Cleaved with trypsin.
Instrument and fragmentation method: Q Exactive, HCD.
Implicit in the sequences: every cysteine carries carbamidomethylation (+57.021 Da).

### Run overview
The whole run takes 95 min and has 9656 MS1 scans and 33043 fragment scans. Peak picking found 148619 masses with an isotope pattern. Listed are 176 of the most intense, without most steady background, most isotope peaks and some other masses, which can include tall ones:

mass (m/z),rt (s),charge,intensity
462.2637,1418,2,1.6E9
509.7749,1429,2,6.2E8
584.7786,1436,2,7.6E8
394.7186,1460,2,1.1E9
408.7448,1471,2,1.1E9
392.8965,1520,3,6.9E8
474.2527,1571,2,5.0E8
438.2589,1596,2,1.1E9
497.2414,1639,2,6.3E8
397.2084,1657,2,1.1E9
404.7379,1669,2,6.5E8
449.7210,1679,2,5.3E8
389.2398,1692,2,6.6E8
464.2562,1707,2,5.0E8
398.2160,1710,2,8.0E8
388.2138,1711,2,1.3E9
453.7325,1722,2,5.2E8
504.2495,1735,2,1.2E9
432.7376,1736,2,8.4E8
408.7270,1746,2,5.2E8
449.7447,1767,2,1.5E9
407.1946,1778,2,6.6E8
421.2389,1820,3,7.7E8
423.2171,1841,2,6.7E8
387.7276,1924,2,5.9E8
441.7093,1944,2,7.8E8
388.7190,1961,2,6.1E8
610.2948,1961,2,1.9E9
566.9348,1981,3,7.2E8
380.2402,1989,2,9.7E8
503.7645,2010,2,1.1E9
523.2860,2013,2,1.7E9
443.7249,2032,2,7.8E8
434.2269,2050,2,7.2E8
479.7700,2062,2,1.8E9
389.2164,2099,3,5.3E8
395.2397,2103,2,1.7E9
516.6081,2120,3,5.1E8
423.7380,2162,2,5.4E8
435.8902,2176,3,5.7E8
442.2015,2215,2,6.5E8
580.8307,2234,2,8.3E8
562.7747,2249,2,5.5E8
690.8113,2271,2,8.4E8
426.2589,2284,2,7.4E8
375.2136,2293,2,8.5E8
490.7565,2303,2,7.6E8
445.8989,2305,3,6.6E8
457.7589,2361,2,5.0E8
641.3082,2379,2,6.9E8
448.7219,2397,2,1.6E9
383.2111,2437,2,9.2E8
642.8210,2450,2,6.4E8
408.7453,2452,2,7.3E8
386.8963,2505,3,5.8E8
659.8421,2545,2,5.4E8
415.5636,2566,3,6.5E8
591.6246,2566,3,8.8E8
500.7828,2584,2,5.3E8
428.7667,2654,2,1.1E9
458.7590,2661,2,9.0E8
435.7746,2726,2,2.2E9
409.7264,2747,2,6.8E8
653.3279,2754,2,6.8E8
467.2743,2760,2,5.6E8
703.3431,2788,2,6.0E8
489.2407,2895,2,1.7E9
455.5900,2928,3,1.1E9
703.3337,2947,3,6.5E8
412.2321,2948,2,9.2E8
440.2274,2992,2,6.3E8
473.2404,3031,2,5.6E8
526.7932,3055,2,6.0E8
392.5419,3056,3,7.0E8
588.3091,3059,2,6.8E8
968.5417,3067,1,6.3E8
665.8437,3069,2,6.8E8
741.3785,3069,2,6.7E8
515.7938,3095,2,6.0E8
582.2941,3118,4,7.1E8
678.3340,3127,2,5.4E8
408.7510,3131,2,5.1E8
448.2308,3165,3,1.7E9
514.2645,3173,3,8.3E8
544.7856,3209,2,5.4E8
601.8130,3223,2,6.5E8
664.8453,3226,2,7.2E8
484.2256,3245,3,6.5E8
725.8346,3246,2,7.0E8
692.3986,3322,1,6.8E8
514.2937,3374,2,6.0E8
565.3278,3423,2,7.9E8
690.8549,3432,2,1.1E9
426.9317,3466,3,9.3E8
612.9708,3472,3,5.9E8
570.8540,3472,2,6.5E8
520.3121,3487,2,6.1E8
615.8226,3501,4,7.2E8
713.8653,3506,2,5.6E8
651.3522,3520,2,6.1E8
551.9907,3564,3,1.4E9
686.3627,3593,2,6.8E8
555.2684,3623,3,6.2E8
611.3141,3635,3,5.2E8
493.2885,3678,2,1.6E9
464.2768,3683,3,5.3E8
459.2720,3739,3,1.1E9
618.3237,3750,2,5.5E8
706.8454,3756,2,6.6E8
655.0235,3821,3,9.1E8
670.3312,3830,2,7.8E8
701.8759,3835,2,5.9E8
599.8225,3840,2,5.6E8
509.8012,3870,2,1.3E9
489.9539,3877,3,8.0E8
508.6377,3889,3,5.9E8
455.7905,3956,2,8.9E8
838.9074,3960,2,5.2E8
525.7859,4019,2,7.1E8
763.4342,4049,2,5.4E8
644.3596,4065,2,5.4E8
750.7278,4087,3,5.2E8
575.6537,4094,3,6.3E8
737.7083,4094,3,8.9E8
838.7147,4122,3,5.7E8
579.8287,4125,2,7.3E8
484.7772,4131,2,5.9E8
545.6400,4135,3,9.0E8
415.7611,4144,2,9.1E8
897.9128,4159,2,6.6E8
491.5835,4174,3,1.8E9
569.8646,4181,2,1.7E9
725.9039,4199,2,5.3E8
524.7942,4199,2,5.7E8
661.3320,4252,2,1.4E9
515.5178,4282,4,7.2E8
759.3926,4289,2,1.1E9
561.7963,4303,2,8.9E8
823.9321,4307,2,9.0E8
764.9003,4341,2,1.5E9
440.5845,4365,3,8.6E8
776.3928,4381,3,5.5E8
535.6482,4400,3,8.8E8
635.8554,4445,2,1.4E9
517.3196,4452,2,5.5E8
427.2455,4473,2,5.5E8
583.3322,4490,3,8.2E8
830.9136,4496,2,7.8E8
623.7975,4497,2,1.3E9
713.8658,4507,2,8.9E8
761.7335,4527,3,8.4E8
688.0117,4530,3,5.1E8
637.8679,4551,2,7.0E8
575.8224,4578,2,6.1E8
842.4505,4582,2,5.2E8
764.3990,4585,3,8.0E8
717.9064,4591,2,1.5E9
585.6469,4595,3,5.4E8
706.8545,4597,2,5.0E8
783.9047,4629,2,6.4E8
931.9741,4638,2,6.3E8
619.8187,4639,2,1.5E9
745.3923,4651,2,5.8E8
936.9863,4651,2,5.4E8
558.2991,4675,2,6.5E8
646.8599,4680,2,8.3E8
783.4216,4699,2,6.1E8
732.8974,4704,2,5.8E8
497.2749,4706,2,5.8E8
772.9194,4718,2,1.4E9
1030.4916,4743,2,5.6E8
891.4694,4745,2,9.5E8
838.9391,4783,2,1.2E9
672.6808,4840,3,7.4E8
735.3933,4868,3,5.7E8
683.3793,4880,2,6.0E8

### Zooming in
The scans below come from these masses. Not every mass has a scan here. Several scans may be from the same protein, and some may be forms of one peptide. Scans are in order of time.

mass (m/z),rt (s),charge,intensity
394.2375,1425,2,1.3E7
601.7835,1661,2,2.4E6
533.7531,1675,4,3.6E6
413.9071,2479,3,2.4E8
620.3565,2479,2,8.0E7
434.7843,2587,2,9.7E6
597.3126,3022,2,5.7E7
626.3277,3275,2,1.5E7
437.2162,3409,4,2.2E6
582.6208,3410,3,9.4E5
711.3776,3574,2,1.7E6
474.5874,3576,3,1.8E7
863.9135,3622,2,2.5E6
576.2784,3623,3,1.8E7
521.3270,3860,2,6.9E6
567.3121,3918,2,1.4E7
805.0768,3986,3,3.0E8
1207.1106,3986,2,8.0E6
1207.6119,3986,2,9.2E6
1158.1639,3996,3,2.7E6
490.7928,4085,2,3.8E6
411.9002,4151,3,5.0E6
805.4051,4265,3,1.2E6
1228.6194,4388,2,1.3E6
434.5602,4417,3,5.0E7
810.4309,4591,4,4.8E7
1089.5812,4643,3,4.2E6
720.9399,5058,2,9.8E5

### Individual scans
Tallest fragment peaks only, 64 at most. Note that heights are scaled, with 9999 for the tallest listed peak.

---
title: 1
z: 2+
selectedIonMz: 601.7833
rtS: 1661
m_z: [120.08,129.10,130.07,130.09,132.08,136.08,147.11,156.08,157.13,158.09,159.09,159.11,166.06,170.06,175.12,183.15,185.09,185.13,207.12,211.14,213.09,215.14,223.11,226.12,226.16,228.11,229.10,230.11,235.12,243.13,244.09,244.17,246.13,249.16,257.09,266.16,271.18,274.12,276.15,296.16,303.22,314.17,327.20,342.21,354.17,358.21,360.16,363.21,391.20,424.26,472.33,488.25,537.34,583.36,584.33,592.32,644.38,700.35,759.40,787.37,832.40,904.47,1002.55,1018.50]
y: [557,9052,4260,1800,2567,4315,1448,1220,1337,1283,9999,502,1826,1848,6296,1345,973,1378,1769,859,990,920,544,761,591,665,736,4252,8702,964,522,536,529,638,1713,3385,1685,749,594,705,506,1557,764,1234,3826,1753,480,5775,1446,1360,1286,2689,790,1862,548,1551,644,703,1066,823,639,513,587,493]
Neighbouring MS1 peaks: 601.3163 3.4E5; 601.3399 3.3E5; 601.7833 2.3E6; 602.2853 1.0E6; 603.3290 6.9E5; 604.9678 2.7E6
Likeliest peptide: WSSSYPHKPN
Posterior probability: 55%
Close rivals: -
Peak annotations:
Imm-W	159.09
int. PHK	363.21
Imm-Y	136.08
y(2)	230.11
y(3)	358.21
y(5)	592.32
y(2)-NH3	213.09
b(2)	274.12
a(2)	246.13

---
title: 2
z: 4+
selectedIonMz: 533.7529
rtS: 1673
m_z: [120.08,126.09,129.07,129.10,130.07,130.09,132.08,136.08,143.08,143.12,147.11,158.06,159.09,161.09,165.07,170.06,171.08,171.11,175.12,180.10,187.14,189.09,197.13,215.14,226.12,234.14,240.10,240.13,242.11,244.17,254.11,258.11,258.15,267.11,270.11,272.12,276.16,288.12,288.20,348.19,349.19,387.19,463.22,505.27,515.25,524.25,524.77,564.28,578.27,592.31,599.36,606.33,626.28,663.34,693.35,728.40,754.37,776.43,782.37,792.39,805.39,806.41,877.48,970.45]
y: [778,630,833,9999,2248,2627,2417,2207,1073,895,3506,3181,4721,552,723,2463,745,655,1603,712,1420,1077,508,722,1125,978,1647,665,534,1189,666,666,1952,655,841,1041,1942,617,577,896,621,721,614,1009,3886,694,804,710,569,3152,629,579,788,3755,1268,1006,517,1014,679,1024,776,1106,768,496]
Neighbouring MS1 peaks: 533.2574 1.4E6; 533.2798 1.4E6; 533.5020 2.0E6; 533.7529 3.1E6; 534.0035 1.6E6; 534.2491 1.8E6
Likeliest peptide: WDTNKIEHHTDKYDNSK at M+1
Posterior probability: 90%
Close rivals: -
Peak annotations:
y(1)-H2O	129.10
Imm-W	159.09
y(1)	147.11
y(1)-NH3	130.09
Imm-Y	136.08
y(2)	234.14
y(3)	348.19
y(5)	626.28
y(4)	463.22
y(6)	754.37
y(8)	970.45

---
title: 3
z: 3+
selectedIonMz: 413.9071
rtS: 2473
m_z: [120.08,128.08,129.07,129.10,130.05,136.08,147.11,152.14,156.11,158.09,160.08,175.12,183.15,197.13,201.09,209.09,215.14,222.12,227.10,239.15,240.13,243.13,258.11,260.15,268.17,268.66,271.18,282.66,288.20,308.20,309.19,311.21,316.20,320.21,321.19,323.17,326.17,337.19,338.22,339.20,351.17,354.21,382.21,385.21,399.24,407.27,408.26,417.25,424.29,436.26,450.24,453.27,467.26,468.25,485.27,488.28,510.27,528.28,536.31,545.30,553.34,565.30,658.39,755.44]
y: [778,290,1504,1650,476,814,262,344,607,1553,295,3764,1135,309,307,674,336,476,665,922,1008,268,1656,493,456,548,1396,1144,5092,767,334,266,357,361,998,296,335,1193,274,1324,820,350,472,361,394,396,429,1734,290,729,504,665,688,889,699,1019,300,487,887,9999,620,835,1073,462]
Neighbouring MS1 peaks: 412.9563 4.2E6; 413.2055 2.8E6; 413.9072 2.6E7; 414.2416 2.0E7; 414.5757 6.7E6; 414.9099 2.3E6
Likeliest peptide: QKVEPLGAELR
Posterior probability: 99%
Close rivals: -
Peak annotations:
y(5)	545.30
y(2)	288.20
y(1)	175.12
y(3)	417.25
int. GAE	258.11
y(1)-NH3	158.09
int. GA	129.07
y(2)-NH3	271.18
b(3)-NH3	339.20
b(5)-H2O^2	282.66
y(6)	658.39
y(4)	488.28
b(2)-NH3	240.13
b(2)-H2O	239.15
b(4)-NH3	468.25
b(5)-NH3	565.30
b(2)-H2O^2	120.08
b(4)	485.27
b(4)-H2O	467.26
int. EP-H2O	209.09
int. EP	227.10
y(5)-NH3	528.28
y(7)	755.44
int. PLG	268.17
y(3)-H2O	399.24
int. EL-CO	215.14
int. VEP	326.17
int. AE	201.09
b(3)-H2O	338.22
int. EL	243.13

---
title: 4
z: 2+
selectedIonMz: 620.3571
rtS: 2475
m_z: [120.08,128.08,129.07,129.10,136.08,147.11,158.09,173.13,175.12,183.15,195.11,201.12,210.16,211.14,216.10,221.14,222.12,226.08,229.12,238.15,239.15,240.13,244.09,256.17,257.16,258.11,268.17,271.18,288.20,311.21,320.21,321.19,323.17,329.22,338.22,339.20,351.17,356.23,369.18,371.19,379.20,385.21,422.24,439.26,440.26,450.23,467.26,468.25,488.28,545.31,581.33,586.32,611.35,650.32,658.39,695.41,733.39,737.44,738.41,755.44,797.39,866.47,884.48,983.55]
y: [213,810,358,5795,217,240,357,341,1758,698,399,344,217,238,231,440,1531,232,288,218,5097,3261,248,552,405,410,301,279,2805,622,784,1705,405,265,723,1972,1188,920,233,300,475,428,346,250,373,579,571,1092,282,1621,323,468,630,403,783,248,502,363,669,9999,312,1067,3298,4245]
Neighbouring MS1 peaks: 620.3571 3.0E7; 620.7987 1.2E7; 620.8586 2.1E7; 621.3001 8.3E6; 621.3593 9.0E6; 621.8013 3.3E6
The same neutral mass as scan 3, at another charge and at about the same time. The peaks in common include scan 3's y(1), y(2), y(4), y(5), y(6) and y(7).
Likeliest peptide: QKVEPLGAELR
Posterior probability: 99%
Close rivals: -
Peak annotations:
y(7)	755.44
b(2)-H2O	239.15
y(9)	983.55
y(8)	884.48
b(2)-NH3	240.13
y(2)	288.20
b(3)-NH3	339.20
y(1)	175.12
y(5)	545.31
b(4)-NH3	468.25
y(8)-H2O	866.47
b(3)	356.23
y(6)	658.39
b(3)-H2O	338.22
int. PL-CO	183.15
y(7)-NH3	738.41
parent-H2O^2	611.35
b(4)-H2O	467.26
int. GAE	258.11
b(2)	257.16
y(7)-H2O	737.44
int. GA	129.07
y(1)-NH3	158.09
int. VE-CO	201.12
int. PLGAEL	581.33
int. PLG	268.17
int. LGAE	371.19
int. VE	229.12
y(4)	488.28
y(2)-NH3	271.18
b(6)	695.41
int. PL	211.14

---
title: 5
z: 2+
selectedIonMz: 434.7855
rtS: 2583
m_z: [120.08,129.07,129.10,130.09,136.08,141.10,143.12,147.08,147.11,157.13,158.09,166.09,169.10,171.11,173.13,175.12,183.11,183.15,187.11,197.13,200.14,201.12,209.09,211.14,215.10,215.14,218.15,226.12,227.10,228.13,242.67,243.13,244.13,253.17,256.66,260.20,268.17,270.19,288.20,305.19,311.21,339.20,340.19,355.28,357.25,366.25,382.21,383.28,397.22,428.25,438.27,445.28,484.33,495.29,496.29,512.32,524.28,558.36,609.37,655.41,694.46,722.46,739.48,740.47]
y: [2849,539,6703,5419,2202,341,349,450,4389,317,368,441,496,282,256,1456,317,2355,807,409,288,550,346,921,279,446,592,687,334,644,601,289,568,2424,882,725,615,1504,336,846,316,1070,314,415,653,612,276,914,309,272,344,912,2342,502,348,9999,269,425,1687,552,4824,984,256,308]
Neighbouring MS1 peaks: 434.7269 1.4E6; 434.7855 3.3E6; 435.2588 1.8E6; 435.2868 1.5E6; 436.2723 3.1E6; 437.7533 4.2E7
Likeliest peptide: LRLEPLK
Posterior probability: 95%
Close rivals: -
Peak annotations:
b(4)	512.32
y(1)-H2O	129.10
y(1)-NH3	130.09
a(6)	694.46
y(1)	147.11
b(2)-NH3	253.17
int. PL-CO	183.15
a(4)	484.33
b(5)	609.37
b(2)	270.19
b(6)	722.46
int. PL	211.14
b(3)	383.28
b(4)^2	256.66
b(5)^2	305.19
y(2)	260.20
y(3)	357.25
b(3)-NH3	366.25
b(4)-NH3	495.29
int. LE-CO	215.14
a(3)	355.28
int. RLEP	496.29
int. EP-H2O	209.09
int. EP	227.10
int. LEP	340.19
int. LE	243.13

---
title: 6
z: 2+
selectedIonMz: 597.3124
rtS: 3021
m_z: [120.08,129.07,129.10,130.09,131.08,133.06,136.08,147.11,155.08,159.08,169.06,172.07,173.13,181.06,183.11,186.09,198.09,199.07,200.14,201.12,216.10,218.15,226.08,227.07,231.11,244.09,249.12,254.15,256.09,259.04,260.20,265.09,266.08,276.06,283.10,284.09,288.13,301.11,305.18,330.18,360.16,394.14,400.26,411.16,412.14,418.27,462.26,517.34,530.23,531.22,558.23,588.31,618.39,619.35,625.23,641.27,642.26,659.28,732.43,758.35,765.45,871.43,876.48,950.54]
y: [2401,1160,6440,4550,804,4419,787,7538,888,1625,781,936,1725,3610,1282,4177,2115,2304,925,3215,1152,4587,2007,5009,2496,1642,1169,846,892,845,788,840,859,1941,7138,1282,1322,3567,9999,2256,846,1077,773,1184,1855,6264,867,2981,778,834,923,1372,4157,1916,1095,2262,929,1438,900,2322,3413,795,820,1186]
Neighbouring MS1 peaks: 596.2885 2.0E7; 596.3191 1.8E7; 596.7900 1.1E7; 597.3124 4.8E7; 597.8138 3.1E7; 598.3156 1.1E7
Likeliest peptide: QDGQFTVLSAK
Posterior probability: 99%
Close rivals: -
Peak annotations:
y(3)	305.18
y(1)	147.11
b(3)-H2O	283.10
y(1)-H2O	129.10
y(4)	418.27
b(2)-NH3	227.07
y(2)	218.15
y(1)-NH3	130.09
int. GQ	186.09
y(6)	618.39
b(3)	301.11
y(7)	765.45
y(2)-NH3	201.12
y(5)	517.34
int. FT-H2O	231.11
Imm-F	120.08
b(7)-H2O	758.35
b(2)-H2O	226.08
b(4)-NH3	412.14
b(2)	244.09
int. SA	159.08
b(6)-H2O	659.28
parent-H2O^2	588.31
b(3)-NH3	284.09
y(9)	950.54
b(4)-H2O	411.16
int. FT	249.12
a(2)	216.10
y(2)-H2O	200.14
b(5)-H2O	558.23
y(8)-NH3	876.48
int. SA-CO	131.08
b(8)-H2O	871.43
y(4)-H2O	400.26

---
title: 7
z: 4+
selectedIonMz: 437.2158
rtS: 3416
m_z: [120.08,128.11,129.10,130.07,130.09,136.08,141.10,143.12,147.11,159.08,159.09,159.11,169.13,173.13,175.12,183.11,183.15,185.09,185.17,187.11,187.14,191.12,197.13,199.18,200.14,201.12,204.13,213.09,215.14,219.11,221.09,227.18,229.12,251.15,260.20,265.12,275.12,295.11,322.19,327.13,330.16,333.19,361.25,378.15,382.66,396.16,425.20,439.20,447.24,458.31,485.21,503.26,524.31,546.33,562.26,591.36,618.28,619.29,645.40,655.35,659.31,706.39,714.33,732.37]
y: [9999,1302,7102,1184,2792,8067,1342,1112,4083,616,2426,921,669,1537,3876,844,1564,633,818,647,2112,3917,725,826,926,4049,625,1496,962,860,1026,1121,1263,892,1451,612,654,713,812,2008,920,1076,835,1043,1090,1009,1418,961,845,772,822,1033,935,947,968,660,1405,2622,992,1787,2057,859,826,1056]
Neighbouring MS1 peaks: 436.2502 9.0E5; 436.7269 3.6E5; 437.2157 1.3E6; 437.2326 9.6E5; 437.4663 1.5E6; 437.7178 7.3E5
Likeliest peptide: YGGPN(+0.98)HHLPLPDNWK
Posterior probability: 90%
Close rivals: -
Peak annotations:
Imm-Y	136.08
y(1)-H2O	129.10
y(1)	147.11
y(1)-NH3	130.09
Imm-W	159.09
y(5)	659.31
int. PDN	327.13
b(7)^2	382.66
y(2)	333.19
b(2)	221.09
y(4)	562.26
b(8)^2	439.20
y(5)^2	330.16
y(3)	447.24

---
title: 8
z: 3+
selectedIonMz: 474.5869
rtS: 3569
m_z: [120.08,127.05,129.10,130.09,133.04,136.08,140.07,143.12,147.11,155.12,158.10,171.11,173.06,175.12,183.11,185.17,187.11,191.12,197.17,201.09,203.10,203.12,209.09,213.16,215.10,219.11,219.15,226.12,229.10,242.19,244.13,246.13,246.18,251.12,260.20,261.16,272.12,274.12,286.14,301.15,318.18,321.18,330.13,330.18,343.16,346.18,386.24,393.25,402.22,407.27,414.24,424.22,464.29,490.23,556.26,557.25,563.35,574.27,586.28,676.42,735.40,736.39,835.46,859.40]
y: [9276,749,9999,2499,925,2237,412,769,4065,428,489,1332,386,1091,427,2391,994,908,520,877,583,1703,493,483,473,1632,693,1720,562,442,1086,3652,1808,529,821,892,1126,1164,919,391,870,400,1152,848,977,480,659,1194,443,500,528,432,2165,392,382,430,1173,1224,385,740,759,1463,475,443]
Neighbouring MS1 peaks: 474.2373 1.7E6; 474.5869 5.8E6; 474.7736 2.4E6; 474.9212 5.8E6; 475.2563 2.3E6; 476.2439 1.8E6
Likeliest peptide: CLKDGLGDVAFVK
Posterior probability: 99%
Close rivals: -
Peak annotations:
y(1)-H2O	129.10
Imm-F	120.08
y(1)	147.11
a(2)	246.13
y(1)-NH3	130.09
y(4)	464.29
y(2)	246.18
b(5)	574.27
y(3)	393.25
b(2)	274.12
int. GDV	272.12
int. DGLG	343.16
a(1)	133.04
int. DGL	286.14
int. VAF	318.18
y(7)	735.40
int. LKDG	414.24
b(8)	859.40
b(3)	402.22
int. KDG	301.15
b(5)-H2O	556.26

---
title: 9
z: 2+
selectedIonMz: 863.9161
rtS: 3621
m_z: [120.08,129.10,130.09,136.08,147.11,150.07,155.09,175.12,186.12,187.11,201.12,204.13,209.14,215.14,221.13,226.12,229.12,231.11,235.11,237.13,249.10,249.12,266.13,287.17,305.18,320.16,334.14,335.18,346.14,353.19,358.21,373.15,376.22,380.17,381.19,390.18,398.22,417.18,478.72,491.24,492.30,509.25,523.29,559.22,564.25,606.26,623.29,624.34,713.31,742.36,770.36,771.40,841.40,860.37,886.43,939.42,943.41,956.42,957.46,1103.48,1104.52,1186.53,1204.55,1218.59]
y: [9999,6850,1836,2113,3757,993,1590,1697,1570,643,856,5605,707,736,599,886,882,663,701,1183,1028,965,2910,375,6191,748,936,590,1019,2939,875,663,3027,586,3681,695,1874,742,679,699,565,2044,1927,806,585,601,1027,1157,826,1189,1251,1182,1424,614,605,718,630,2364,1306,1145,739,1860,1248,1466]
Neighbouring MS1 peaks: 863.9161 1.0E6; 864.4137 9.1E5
Likeliest peptide: GSVHQNFADFTFATGK
Posterior probability: 99%
Close rivals: -
Peak annotations:
Imm-F	120.08
y(1)-H2O	129.10
y(3)	305.18
y(2)	204.13
y(1)	147.11
b(4)	381.19
y(4)	376.22
a(4)	353.19
int. HQ	266.13
b(9)	956.42
b(5)	509.25
y(5)	523.29
b(11)-H2O	1186.53
y(1)-NH3	130.09
y(2)-H2O	186.12
y(11)	1218.59
b(8)	841.40
y(9)	957.46
b(7)	770.36
b(11)	1204.55
a(7)	742.36
int. VH	237.13
y(7)	771.40
y(6)	624.34
b(10)	1103.48
b(6)	623.29
int. FT	249.12
int. FAD	334.14
b(3)-H2O	226.12
y(4)-H2O	358.21
int. TFA	320.16
int. VH-CO	209.14
b(5)-H2O	491.24
b(9)^2	478.72
int. FT-H2O	231.11
y(2)-NH3	187.11
y(8)	886.43
b(6)-NH3	606.26
int. FT-CO	221.13
int. HQN	380.17
y(3)-H2O	287.17

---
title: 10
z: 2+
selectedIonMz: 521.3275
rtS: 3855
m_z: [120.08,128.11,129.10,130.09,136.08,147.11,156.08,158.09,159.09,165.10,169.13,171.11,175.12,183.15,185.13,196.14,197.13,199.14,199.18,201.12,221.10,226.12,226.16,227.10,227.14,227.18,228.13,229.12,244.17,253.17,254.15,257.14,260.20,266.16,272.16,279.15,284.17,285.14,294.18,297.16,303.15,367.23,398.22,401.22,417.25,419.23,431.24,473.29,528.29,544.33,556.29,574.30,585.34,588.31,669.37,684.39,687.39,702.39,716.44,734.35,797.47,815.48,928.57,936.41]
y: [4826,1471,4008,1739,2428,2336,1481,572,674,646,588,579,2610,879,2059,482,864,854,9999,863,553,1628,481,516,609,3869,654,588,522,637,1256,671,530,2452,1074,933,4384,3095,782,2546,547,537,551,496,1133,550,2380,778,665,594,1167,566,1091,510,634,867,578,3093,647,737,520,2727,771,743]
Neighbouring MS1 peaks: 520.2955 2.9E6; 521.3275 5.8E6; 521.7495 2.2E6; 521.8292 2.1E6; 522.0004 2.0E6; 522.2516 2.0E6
Likeliest peptide: ILIGTIFHK
Posterior probability: 99%
Close rivals: -
Peak annotations:
a(2)	199.18
Imm-F	120.08
y(2)	284.17
y(1)-H2O	129.10
b(2)	227.18
int. FH	285.14
y(6)	702.39
y(7)	815.48
y(2)-H2O	266.16
y(3)	431.24
y(1)	147.11
y(1)-NH3	130.09
int. IGT-H2O	254.15
int. IGT	272.16
y(6)-H2O	684.39
y(8)	928.57
int. FH-CO	257.14
y(4)	544.33
int. IG	171.11
int. IFH	398.22
int. GTIF	419.23
y(7)-H2O	797.47

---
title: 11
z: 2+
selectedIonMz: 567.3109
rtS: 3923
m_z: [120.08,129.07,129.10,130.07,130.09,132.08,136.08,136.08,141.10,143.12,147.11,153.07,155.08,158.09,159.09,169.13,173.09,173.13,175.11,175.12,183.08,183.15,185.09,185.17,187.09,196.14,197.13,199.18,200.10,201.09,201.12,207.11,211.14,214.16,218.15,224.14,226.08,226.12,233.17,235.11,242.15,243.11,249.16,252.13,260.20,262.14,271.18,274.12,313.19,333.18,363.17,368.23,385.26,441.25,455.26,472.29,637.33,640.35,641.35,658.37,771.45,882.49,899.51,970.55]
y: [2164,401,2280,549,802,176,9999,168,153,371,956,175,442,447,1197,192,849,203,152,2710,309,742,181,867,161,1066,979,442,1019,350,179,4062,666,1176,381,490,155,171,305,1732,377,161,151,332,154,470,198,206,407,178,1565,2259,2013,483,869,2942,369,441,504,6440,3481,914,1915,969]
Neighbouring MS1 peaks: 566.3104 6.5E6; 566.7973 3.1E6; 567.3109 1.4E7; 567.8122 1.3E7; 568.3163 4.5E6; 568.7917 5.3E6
Likeliest peptide: AQYIQQNIR
Posterior probability: 35%
Close rivals: -
Peak annotations:
Imm-Y	136.08
y(5)	658.37
y(6)	771.45
y(1)	175.12
b(3)	363.17
b(2)	200.10
y(5)-NH3	641.35
y(1)-NH3	158.09
b(2)-NH3	183.08
y(2)-NH3	271.18

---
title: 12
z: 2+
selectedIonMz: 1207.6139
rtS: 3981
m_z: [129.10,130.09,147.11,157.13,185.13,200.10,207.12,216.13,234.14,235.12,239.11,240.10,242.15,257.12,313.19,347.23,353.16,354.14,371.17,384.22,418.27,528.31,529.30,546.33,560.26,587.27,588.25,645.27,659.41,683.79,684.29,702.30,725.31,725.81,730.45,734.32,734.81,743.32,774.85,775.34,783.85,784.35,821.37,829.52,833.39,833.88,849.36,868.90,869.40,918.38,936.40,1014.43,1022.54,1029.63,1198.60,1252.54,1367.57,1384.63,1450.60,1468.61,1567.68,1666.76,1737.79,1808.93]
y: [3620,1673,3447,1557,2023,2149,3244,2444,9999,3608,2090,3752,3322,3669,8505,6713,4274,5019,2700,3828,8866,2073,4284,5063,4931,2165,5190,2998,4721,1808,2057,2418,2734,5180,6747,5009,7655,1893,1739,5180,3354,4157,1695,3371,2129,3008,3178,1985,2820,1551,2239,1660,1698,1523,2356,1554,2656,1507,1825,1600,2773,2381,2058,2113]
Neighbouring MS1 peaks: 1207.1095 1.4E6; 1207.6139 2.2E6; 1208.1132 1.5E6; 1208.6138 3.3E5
Likeliest peptide: QQNPHGGFSSTQDTVVALQALSK at M+1
Posterior probability: 99%
Close rivals: -
Peak annotations:
y(2)	234.14
y(4)	418.27
int. ALQ	313.19
b(14)-NH3^2	734.81
y(7)	730.45
y(3)	347.23
b(5)-NH3	588.25
y(5)	546.33
b(3)-NH3	354.14
b(14)-H2O^2	734.32
y(6)	659.41
y(5)-NH3	529.30
b(3)-H2O	353.16
b(15)-NH3^2	784.35
int. ALQA	384.22
b(2)-NH3	240.10
b(2)	257.12
y(1)-H2O	129.10
int. PH	235.12
y(1)	147.11
y(8)	829.52
b(15)-H2O^2	783.85
int. LQ	242.15
int. PH-CO	207.12
b(8)-NH3	849.36
b(16)-NH3^2	833.88
b(6)-NH3	645.27
b(17)-NH3^2	869.40
b(15)-NH3	1567.68
b(3)	371.17
b(13)-NH3	1367.57
y(2)-H2O	216.13
b(7)-NH3	702.30
b(16)-NH3	1666.76
parent-NH3^2	1198.60
b(9)-NH3	936.40
b(5)-H2O	587.27
int. QA	200.10
b(16)-H2O^2	833.39
y(18)	1808.93
b(2)-H2O	239.11
y(5)-H2O	528.31
b(17)-NH3	1737.79
b(13)-NH3^2	684.29
int. AL	185.13
b(17)-H2O^2	868.90
b(14)^2	743.32
b(13)-H2O^2	683.79
y(1)-NH3	130.09
b(14)-NH3	1468.61
int. AL-CO	157.13
b(12)-NH3	1252.54
y(10)	1029.63

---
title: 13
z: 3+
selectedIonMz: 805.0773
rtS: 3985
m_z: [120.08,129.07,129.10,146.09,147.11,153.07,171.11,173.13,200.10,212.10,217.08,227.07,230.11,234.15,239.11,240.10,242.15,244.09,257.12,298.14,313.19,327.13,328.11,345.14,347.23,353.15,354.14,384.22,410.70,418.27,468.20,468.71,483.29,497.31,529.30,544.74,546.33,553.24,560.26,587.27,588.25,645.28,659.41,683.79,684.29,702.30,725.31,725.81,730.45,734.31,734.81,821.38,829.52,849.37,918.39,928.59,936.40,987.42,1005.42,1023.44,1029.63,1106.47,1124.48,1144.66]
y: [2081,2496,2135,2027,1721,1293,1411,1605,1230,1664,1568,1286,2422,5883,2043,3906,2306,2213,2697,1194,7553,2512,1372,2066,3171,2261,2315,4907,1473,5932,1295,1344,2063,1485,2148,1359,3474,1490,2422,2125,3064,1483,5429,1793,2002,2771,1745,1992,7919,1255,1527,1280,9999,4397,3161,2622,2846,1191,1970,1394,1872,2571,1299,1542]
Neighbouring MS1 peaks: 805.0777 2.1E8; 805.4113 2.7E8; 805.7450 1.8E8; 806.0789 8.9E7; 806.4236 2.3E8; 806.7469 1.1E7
Likeliest peptide: QQNPHGGFSSTQDTVVALQALSK
Posterior probability: 99%
Close rivals: -
Peak annotations:
y(8)	829.52
y(7)	730.45
int. ALQ	313.19
y(4)	418.27
y(2)	234.15
y(6)	659.41
int. ALQA	384.22
b(8)-NH3	849.37
b(2)-NH3	240.10
y(5)	546.33
y(3)	347.23
b(5)-NH3	588.25
b(9)-NH3	936.40
b(7)-NH3	702.30
b(2)	257.12
y(9)	928.59
int. TQD-H2O	327.13
int. TQ	230.11
b(3)-NH3	354.14
int. LQ	242.15
b(3)-H2O	353.15
int. QD	244.09
y(5)-NH3	529.30
y(1)-H2O	129.10
b(5)-H2O	587.27
Imm-F	120.08
int. TQD	345.14
b(2)-H2O	239.11
b(13)-NH3^2	684.29
y(10)	1029.63
b(13)-H2O^2	683.79
y(1)	147.11
int. NP	212.10
int. DT	217.08
y(11)	1144.66
b(14)-NH3^2	734.81
b(6)-NH3	645.28
int. VA	171.11
b(10)-NH3	1023.44
b(9)-NH3^2	468.71
b(11)-NH3	1124.48
b(14)-H2O^2	734.31
int. QA	200.10

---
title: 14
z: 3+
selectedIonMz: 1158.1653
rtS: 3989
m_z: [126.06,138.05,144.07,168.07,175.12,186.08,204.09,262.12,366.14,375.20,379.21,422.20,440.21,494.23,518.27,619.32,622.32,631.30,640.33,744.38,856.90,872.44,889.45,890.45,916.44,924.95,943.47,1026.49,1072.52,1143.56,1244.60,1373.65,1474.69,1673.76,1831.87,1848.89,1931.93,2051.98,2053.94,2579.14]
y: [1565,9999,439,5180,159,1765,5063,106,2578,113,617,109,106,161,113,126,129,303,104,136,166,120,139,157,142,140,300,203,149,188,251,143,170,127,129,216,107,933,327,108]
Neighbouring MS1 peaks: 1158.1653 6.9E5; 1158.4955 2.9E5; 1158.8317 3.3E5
Likeliest peptide: FN(+1622.58)LTETAEAQIHDGFR at M+1
Posterior probability: 90%
Close rivals: -
Peak annotations:
ox HexNAc fragment	138.05
ox HexNAc-2H2O	168.07
ox HexNAc	204.09
ox HexHexNAc	366.14
ox HexNAc-H2O	186.08
Y1	2051.98
y(3)	379.21
ox HexNAc fragment	144.07
y(5)	631.30
y(8)	943.47
y(11)	1244.60
Y0	1848.89
Y1^2	1026.49
y(10)	1143.56
y(13)	1474.69
y(4)	494.23
y(1)	175.12
y(9)	1072.52
y(12)	1373.65
Y0^2	924.95
y(6)	744.38
y(7)	872.44
b(3)	375.20
Y4	2579.14
b(2)	262.12

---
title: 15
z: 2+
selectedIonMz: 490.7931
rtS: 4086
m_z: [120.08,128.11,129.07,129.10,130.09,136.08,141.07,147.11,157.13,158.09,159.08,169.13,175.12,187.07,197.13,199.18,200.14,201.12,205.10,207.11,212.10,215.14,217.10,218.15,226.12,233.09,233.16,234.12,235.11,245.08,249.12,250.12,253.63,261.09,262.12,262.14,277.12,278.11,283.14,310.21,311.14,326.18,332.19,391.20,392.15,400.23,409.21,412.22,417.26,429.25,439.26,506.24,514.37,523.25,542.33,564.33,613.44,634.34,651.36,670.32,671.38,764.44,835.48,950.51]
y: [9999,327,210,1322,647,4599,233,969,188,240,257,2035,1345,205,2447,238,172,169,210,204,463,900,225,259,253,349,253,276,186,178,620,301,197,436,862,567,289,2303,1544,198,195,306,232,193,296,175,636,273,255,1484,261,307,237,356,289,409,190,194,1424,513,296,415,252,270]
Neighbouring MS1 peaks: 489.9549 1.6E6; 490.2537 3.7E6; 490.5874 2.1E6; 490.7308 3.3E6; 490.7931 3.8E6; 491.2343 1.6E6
Likeliest peptide: (+26.02)-VALELPANK
Posterior probability: 80%
Close rivals: (+26.02)-VALELPNAK (5%)
Peak annotations (best match):
b(2)	197.13
a(2)	169.13
y(4)	429.25
y(1)-H2O	129.10
y(1)	147.11
y(1)-NH3	130.09
y(5)	542.33
y(4)-NH3	412.22
b(4)	439.26
y(3)	332.19
b(3)	310.21

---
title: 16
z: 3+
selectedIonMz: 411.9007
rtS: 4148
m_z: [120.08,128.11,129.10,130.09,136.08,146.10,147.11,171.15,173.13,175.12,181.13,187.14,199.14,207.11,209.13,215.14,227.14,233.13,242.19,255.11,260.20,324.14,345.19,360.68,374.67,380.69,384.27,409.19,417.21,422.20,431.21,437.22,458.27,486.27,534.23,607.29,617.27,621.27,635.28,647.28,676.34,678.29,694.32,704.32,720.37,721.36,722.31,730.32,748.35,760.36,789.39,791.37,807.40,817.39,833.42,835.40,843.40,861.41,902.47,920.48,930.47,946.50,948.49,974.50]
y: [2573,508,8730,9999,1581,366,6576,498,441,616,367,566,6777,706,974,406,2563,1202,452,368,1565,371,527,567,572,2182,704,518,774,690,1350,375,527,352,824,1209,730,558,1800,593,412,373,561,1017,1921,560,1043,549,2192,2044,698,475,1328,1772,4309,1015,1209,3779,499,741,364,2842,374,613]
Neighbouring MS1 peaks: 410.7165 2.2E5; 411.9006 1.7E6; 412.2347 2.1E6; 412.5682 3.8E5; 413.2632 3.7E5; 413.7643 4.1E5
Likeliest peptide: AALGRMCTIIK
Posterior probability: 85%
Close rivals: -
Peak annotations:
y(1)-NH3	130.09
y(1)-H2O	129.10
y(1)	147.11
a(8)	833.42
b(8)	861.41
a(9)	946.50
b(7)^2	380.69
b(7)	760.36
y(2)	260.20
b(8)^2	431.21
b(8)-H2O	843.40
b(8)-H2O^2	422.20
b(9)	974.50
y(3)^2	187.14
y(2)-H2O	242.19

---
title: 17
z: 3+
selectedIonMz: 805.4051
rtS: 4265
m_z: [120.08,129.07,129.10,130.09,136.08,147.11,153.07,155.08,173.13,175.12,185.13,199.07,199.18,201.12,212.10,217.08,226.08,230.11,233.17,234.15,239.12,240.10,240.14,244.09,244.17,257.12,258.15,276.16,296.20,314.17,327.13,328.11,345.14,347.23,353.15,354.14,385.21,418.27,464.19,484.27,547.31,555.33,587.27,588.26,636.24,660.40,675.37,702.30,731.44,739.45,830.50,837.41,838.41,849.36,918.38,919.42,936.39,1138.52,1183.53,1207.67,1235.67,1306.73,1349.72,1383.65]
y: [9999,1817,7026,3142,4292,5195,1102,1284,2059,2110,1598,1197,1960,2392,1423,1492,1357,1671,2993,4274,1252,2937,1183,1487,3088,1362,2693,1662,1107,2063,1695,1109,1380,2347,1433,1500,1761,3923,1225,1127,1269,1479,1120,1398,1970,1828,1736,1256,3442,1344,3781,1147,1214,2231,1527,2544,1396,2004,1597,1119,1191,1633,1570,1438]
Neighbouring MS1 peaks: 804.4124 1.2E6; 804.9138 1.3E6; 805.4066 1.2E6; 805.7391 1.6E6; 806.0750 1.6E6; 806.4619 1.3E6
Relative to scan 13, the neutral mass is about 0.98 Da heavier. Recurring here: that scan's b(2), y(1), y(2), y(3) and y(4). Moved by the same mass: that scan's y(5) to 547.31, y(6) to 660.40, y(7) to 731.44, y(8) to 830.50.
Likeliest peptide: QQNPHGGFSSTQDTVVALQ(+0.98)ALSK
Posterior probability: 90%
Close rivals: -
Peak annotations:
Imm-F	120.08
y(1)-H2O	129.10
y(1)	147.11
y(2)	234.15
y(4)	418.27
y(8)	830.50
y(7)	731.44
y(1)-NH3	130.09
b(2)-NH3	240.10
y(4)-NH3^2	201.12
y(3)	347.23
b(8)-NH3	849.36
int. ALQ(+0.98)	314.17
y(6)	660.40
int. ALQ(+0.98)A	385.21
int. TQD-H2O	327.13
int. TQ	230.11
int. AL	185.13
b(3)-NH3	354.14
int. DT	217.08
int. QD	244.09
b(3)-H2O	353.15
int. NP	212.10
b(5)-NH3	588.26
b(9)-NH3	936.39
int. TQD	345.14
b(2)	257.12
y(5)	547.31
b(7)-NH3	702.30
b(2)-H2O	239.12
int. DT-H2O	199.07
b(5)-H2O	587.27

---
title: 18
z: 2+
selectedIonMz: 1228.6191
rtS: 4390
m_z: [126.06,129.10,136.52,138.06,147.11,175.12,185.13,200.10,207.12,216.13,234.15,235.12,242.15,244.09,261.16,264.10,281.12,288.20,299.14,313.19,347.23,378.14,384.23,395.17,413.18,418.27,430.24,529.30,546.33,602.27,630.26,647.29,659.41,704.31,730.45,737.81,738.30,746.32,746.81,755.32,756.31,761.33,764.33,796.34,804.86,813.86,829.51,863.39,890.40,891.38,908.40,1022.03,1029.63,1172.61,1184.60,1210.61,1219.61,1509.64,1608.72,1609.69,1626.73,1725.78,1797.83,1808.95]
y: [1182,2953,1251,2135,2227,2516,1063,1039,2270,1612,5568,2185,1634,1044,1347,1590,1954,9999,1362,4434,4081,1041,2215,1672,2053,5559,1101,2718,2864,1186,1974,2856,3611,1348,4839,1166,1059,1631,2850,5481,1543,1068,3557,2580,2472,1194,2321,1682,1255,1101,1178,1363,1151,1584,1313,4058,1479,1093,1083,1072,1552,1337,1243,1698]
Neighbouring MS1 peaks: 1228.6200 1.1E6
Compared with scan 13, the neutral mass is about 43.01 Da heavier. The peaks in common include scan 13's y(2), y(3), y(4), y(5), y(6), y(7), y(8) and y(10).
Likeliest peptide: (+43.01)-QQNPHGGFSSTQDTVVALQALSK
Posterior probability: 75%
Close rivals: -
Peak annotations:
y(2)	234.15
y(4)	418.27
y(7)	730.45
int. ALQ	313.19
y(3)	347.23
y(6)	659.41
y(1)-H2O	129.10
y(5)	546.33
y(5)-NH3	529.30
y(8)	829.51
y(1)	147.11
int. ALQA	384.23
y(18)	1808.95
y(2)-H2O	216.13
b(14)-NH3^2	756.31
parent-H2O^2	1219.61
y(20)^2	1022.03
b(17)-H2O^2	890.40
b(17)	1797.83
y(10)	1029.63
b(8)-H2O	891.38
b(15)-H2O	1609.69

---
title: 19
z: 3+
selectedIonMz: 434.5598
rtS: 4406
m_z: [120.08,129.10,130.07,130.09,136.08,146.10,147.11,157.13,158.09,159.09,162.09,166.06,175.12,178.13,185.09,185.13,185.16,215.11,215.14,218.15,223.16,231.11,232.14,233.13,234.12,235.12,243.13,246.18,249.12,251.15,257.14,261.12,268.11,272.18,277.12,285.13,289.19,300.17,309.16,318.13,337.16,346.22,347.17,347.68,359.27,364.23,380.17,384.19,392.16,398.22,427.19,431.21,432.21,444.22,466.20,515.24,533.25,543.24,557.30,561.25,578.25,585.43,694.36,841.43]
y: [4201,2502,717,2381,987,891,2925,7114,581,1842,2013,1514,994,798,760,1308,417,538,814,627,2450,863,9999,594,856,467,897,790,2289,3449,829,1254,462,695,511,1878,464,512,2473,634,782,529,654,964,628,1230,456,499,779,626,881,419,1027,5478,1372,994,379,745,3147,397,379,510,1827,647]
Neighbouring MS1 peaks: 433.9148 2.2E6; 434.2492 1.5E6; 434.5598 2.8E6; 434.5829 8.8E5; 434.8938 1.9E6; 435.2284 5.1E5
Likeliest peptide: ALEFFHLPDGR
Posterior probability: 99%
Close rivals: -
Peak annotations:
y(2)	232.14
a(2)	157.13
y(4)	444.22
Imm-F	120.08
int. HL	251.15
y(5)	557.30
int. HL-CO	223.16
int. EF-CO	249.12
int. FH	285.13
y(6)	694.36
b(2)	185.13
int. FFH	432.21
y(1)	175.12
y(6)^2	347.68
int. LE	243.13
y(4)-NH3	427.19
int. FH-CO	257.14
int. LE-CO	215.14
y(3)	347.17
y(7)	841.43
y(1)-NH3	158.09
y(2)-NH3	215.11
int. EF	277.12
int. EFFH	561.25

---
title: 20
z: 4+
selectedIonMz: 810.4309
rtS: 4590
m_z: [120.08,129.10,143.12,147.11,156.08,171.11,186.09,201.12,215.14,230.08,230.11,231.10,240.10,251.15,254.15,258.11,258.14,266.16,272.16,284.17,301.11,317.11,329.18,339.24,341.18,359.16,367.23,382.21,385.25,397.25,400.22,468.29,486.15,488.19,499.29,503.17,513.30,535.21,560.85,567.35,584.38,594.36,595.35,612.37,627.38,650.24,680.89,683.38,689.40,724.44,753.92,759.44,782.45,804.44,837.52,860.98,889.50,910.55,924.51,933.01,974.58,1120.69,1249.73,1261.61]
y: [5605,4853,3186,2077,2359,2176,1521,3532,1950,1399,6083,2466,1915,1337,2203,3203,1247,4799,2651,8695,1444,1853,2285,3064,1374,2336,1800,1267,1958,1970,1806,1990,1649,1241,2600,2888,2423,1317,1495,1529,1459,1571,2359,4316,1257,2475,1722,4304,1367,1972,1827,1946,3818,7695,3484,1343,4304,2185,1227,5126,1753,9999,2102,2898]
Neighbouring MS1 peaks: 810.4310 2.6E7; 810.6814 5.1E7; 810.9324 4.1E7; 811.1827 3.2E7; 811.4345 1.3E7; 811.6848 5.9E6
Likeliest peptide: LGITQVFSDNADLSGITEQEPLKVSQALHK
Posterior probability: 95%
Close rivals: -
Peak annotations:
y(10)	1120.69
y(2)	284.17
y(14)^2	804.44
int. TQ	230.11
Imm-F	120.08
y(17)^2	933.01
y(1)-H2O	129.10
y(2)-H2O	266.16
b(6)	612.37
y(6)	683.38
y(16)^2	889.50
y(7)	782.45
int. LS	201.12
int. EQ	258.11
a(2)	143.12
int. PLK	339.24
b(12)	1261.61
int. GIT	272.16
int. TE	231.10
b(5)	513.30
b(6)-NH3	595.35
int. TEQ	359.16
int. TQV	329.18
int. GIT-H2O	254.15
y(8)	910.55
b(2)	171.11
y(11)	1249.73
y(1)	147.11
y(4)	468.29
y(3)	397.25
b(4)	385.25
int. IT	215.14
b(7)	759.44
int. EQ-H2O	240.10
int. SDN	317.11
y(13)^2	753.92
int. GITQ	400.22
b(4)-H2O	367.23
y(12)-NH3^2	680.89
b(6)-H2O	594.36
int. NA	186.09
y(10)^2	560.85
a(6)	584.38
int. DNA	301.11
int. DN	230.08
y(12)^2	689.40
y(15)^2	860.98
int. LH	251.15
int. LSG	258.14

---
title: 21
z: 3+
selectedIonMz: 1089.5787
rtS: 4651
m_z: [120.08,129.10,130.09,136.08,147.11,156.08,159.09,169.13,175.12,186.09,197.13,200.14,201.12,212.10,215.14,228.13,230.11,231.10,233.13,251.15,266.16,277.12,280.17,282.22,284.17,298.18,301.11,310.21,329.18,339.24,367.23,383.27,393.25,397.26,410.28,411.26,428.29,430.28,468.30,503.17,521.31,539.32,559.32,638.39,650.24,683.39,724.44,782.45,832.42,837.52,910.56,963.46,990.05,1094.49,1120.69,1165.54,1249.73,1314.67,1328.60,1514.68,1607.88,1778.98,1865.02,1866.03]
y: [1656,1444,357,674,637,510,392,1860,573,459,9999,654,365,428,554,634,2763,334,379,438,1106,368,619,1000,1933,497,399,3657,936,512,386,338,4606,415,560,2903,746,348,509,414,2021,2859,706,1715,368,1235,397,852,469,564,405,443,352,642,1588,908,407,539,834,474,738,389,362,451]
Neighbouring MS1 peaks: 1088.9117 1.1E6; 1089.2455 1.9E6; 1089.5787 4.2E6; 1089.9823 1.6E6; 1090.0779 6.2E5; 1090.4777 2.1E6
Likeliest peptide: not identified

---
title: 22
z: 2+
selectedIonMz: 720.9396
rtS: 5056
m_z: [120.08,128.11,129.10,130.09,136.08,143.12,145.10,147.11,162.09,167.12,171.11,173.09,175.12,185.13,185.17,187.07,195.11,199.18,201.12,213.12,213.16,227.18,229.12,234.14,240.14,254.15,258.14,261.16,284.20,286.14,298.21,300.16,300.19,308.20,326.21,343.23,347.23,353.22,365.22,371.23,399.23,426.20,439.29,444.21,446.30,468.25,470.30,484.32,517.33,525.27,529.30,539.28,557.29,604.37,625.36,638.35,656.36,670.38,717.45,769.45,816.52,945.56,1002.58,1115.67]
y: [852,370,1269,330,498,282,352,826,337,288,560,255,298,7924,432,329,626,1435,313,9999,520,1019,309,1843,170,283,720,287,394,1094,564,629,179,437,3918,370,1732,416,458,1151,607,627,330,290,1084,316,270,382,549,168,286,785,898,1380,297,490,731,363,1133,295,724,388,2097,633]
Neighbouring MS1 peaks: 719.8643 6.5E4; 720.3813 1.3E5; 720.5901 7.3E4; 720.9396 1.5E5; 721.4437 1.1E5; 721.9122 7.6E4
Likeliest peptide: (+42.01)-GLLIGEVLSAVLSK
Posterior probability: 85%
Close rivals: -
Peak annotations:
b(2)	213.12
a(2)	185.13
b(3)	326.21
y(10)	1002.58
y(2)	234.14
y(3)	347.23
int. LL-CO	199.18
y(6)	604.37
y(1)-H2O	129.10
int. VLSA	371.23
y(7)	717.45
int. GEV	286.14
y(4)	446.30
int. LL	227.18
y(1)	147.11
y(8)	816.52
int. SAV	258.14
y(11)	1115.67
int. IGE	300.16
b(2)-H2O	195.11
int. IGEV	399.23
a(3)	298.21
int. IG	171.11
y(5)	517.33
int. VL	213.16
b(3)-H2O	308.20
int. VL-CO	185.17
int. LIG	284.20
y(9)	945.56
y(1)-NH3	130.09
b(4)	439.29
int. GE	187.07
int. LS	201.12
int. EV	229.12
b(6)	625.36
int. IG-CO	143.12
int. VLS	300.19
int. SAV-H2O	240.14

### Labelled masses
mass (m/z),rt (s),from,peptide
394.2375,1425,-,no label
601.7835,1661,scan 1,WSSSYPHKPN (uncertain)
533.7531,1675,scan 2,WDTNKIEHHTDKYDNSK at M+1
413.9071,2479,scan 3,QKVEPLGAELR
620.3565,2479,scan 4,QKVEPLGAELR
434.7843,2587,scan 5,LRLEPLK
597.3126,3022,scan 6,QDGQFTVLSAK
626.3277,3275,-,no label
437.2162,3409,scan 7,YGGPN(+0.98)HHLPLPDNWK
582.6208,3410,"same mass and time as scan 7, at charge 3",YGGPN(+0.98)HHLPLPDNWK
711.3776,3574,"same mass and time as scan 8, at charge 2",CLKDGLGDVAFVK
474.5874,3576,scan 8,CLKDGLGDVAFVK
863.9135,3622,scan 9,GSVHQNFADFTFATGK
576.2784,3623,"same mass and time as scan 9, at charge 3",GSVHQNFADFTFATGK
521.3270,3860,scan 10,ILIGTIFHK
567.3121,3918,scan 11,AQYIQQNIR (only a guess)
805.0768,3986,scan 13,QQNPHGGFSSTQDTVVALQALSK
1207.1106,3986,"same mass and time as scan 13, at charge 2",QQNPHGGFSSTQDTVVALQALSK
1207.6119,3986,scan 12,QQNPHGGFSSTQDTVVALQALSK at M+1
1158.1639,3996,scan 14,FN(+1622.58)LTETAEAQIHDGFR at M+1
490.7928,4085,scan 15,(+26.02)-VALELPANK (uncertain)
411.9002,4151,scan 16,AALGRMCTIIK
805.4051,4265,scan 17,QQNPHGGFSSTQDTVVALQ(+0.98)ALSK
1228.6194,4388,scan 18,(+43.01)-QQNPHGGFSSTQDTVVALQALSK (uncertain)
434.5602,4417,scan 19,ALEFFHLPDGR
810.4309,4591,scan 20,LGITQVFSDNADLSGITEQEPLKVSQALHK
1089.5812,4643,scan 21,no label
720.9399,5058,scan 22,(+42.01)-GLLIGEVLSAVLSK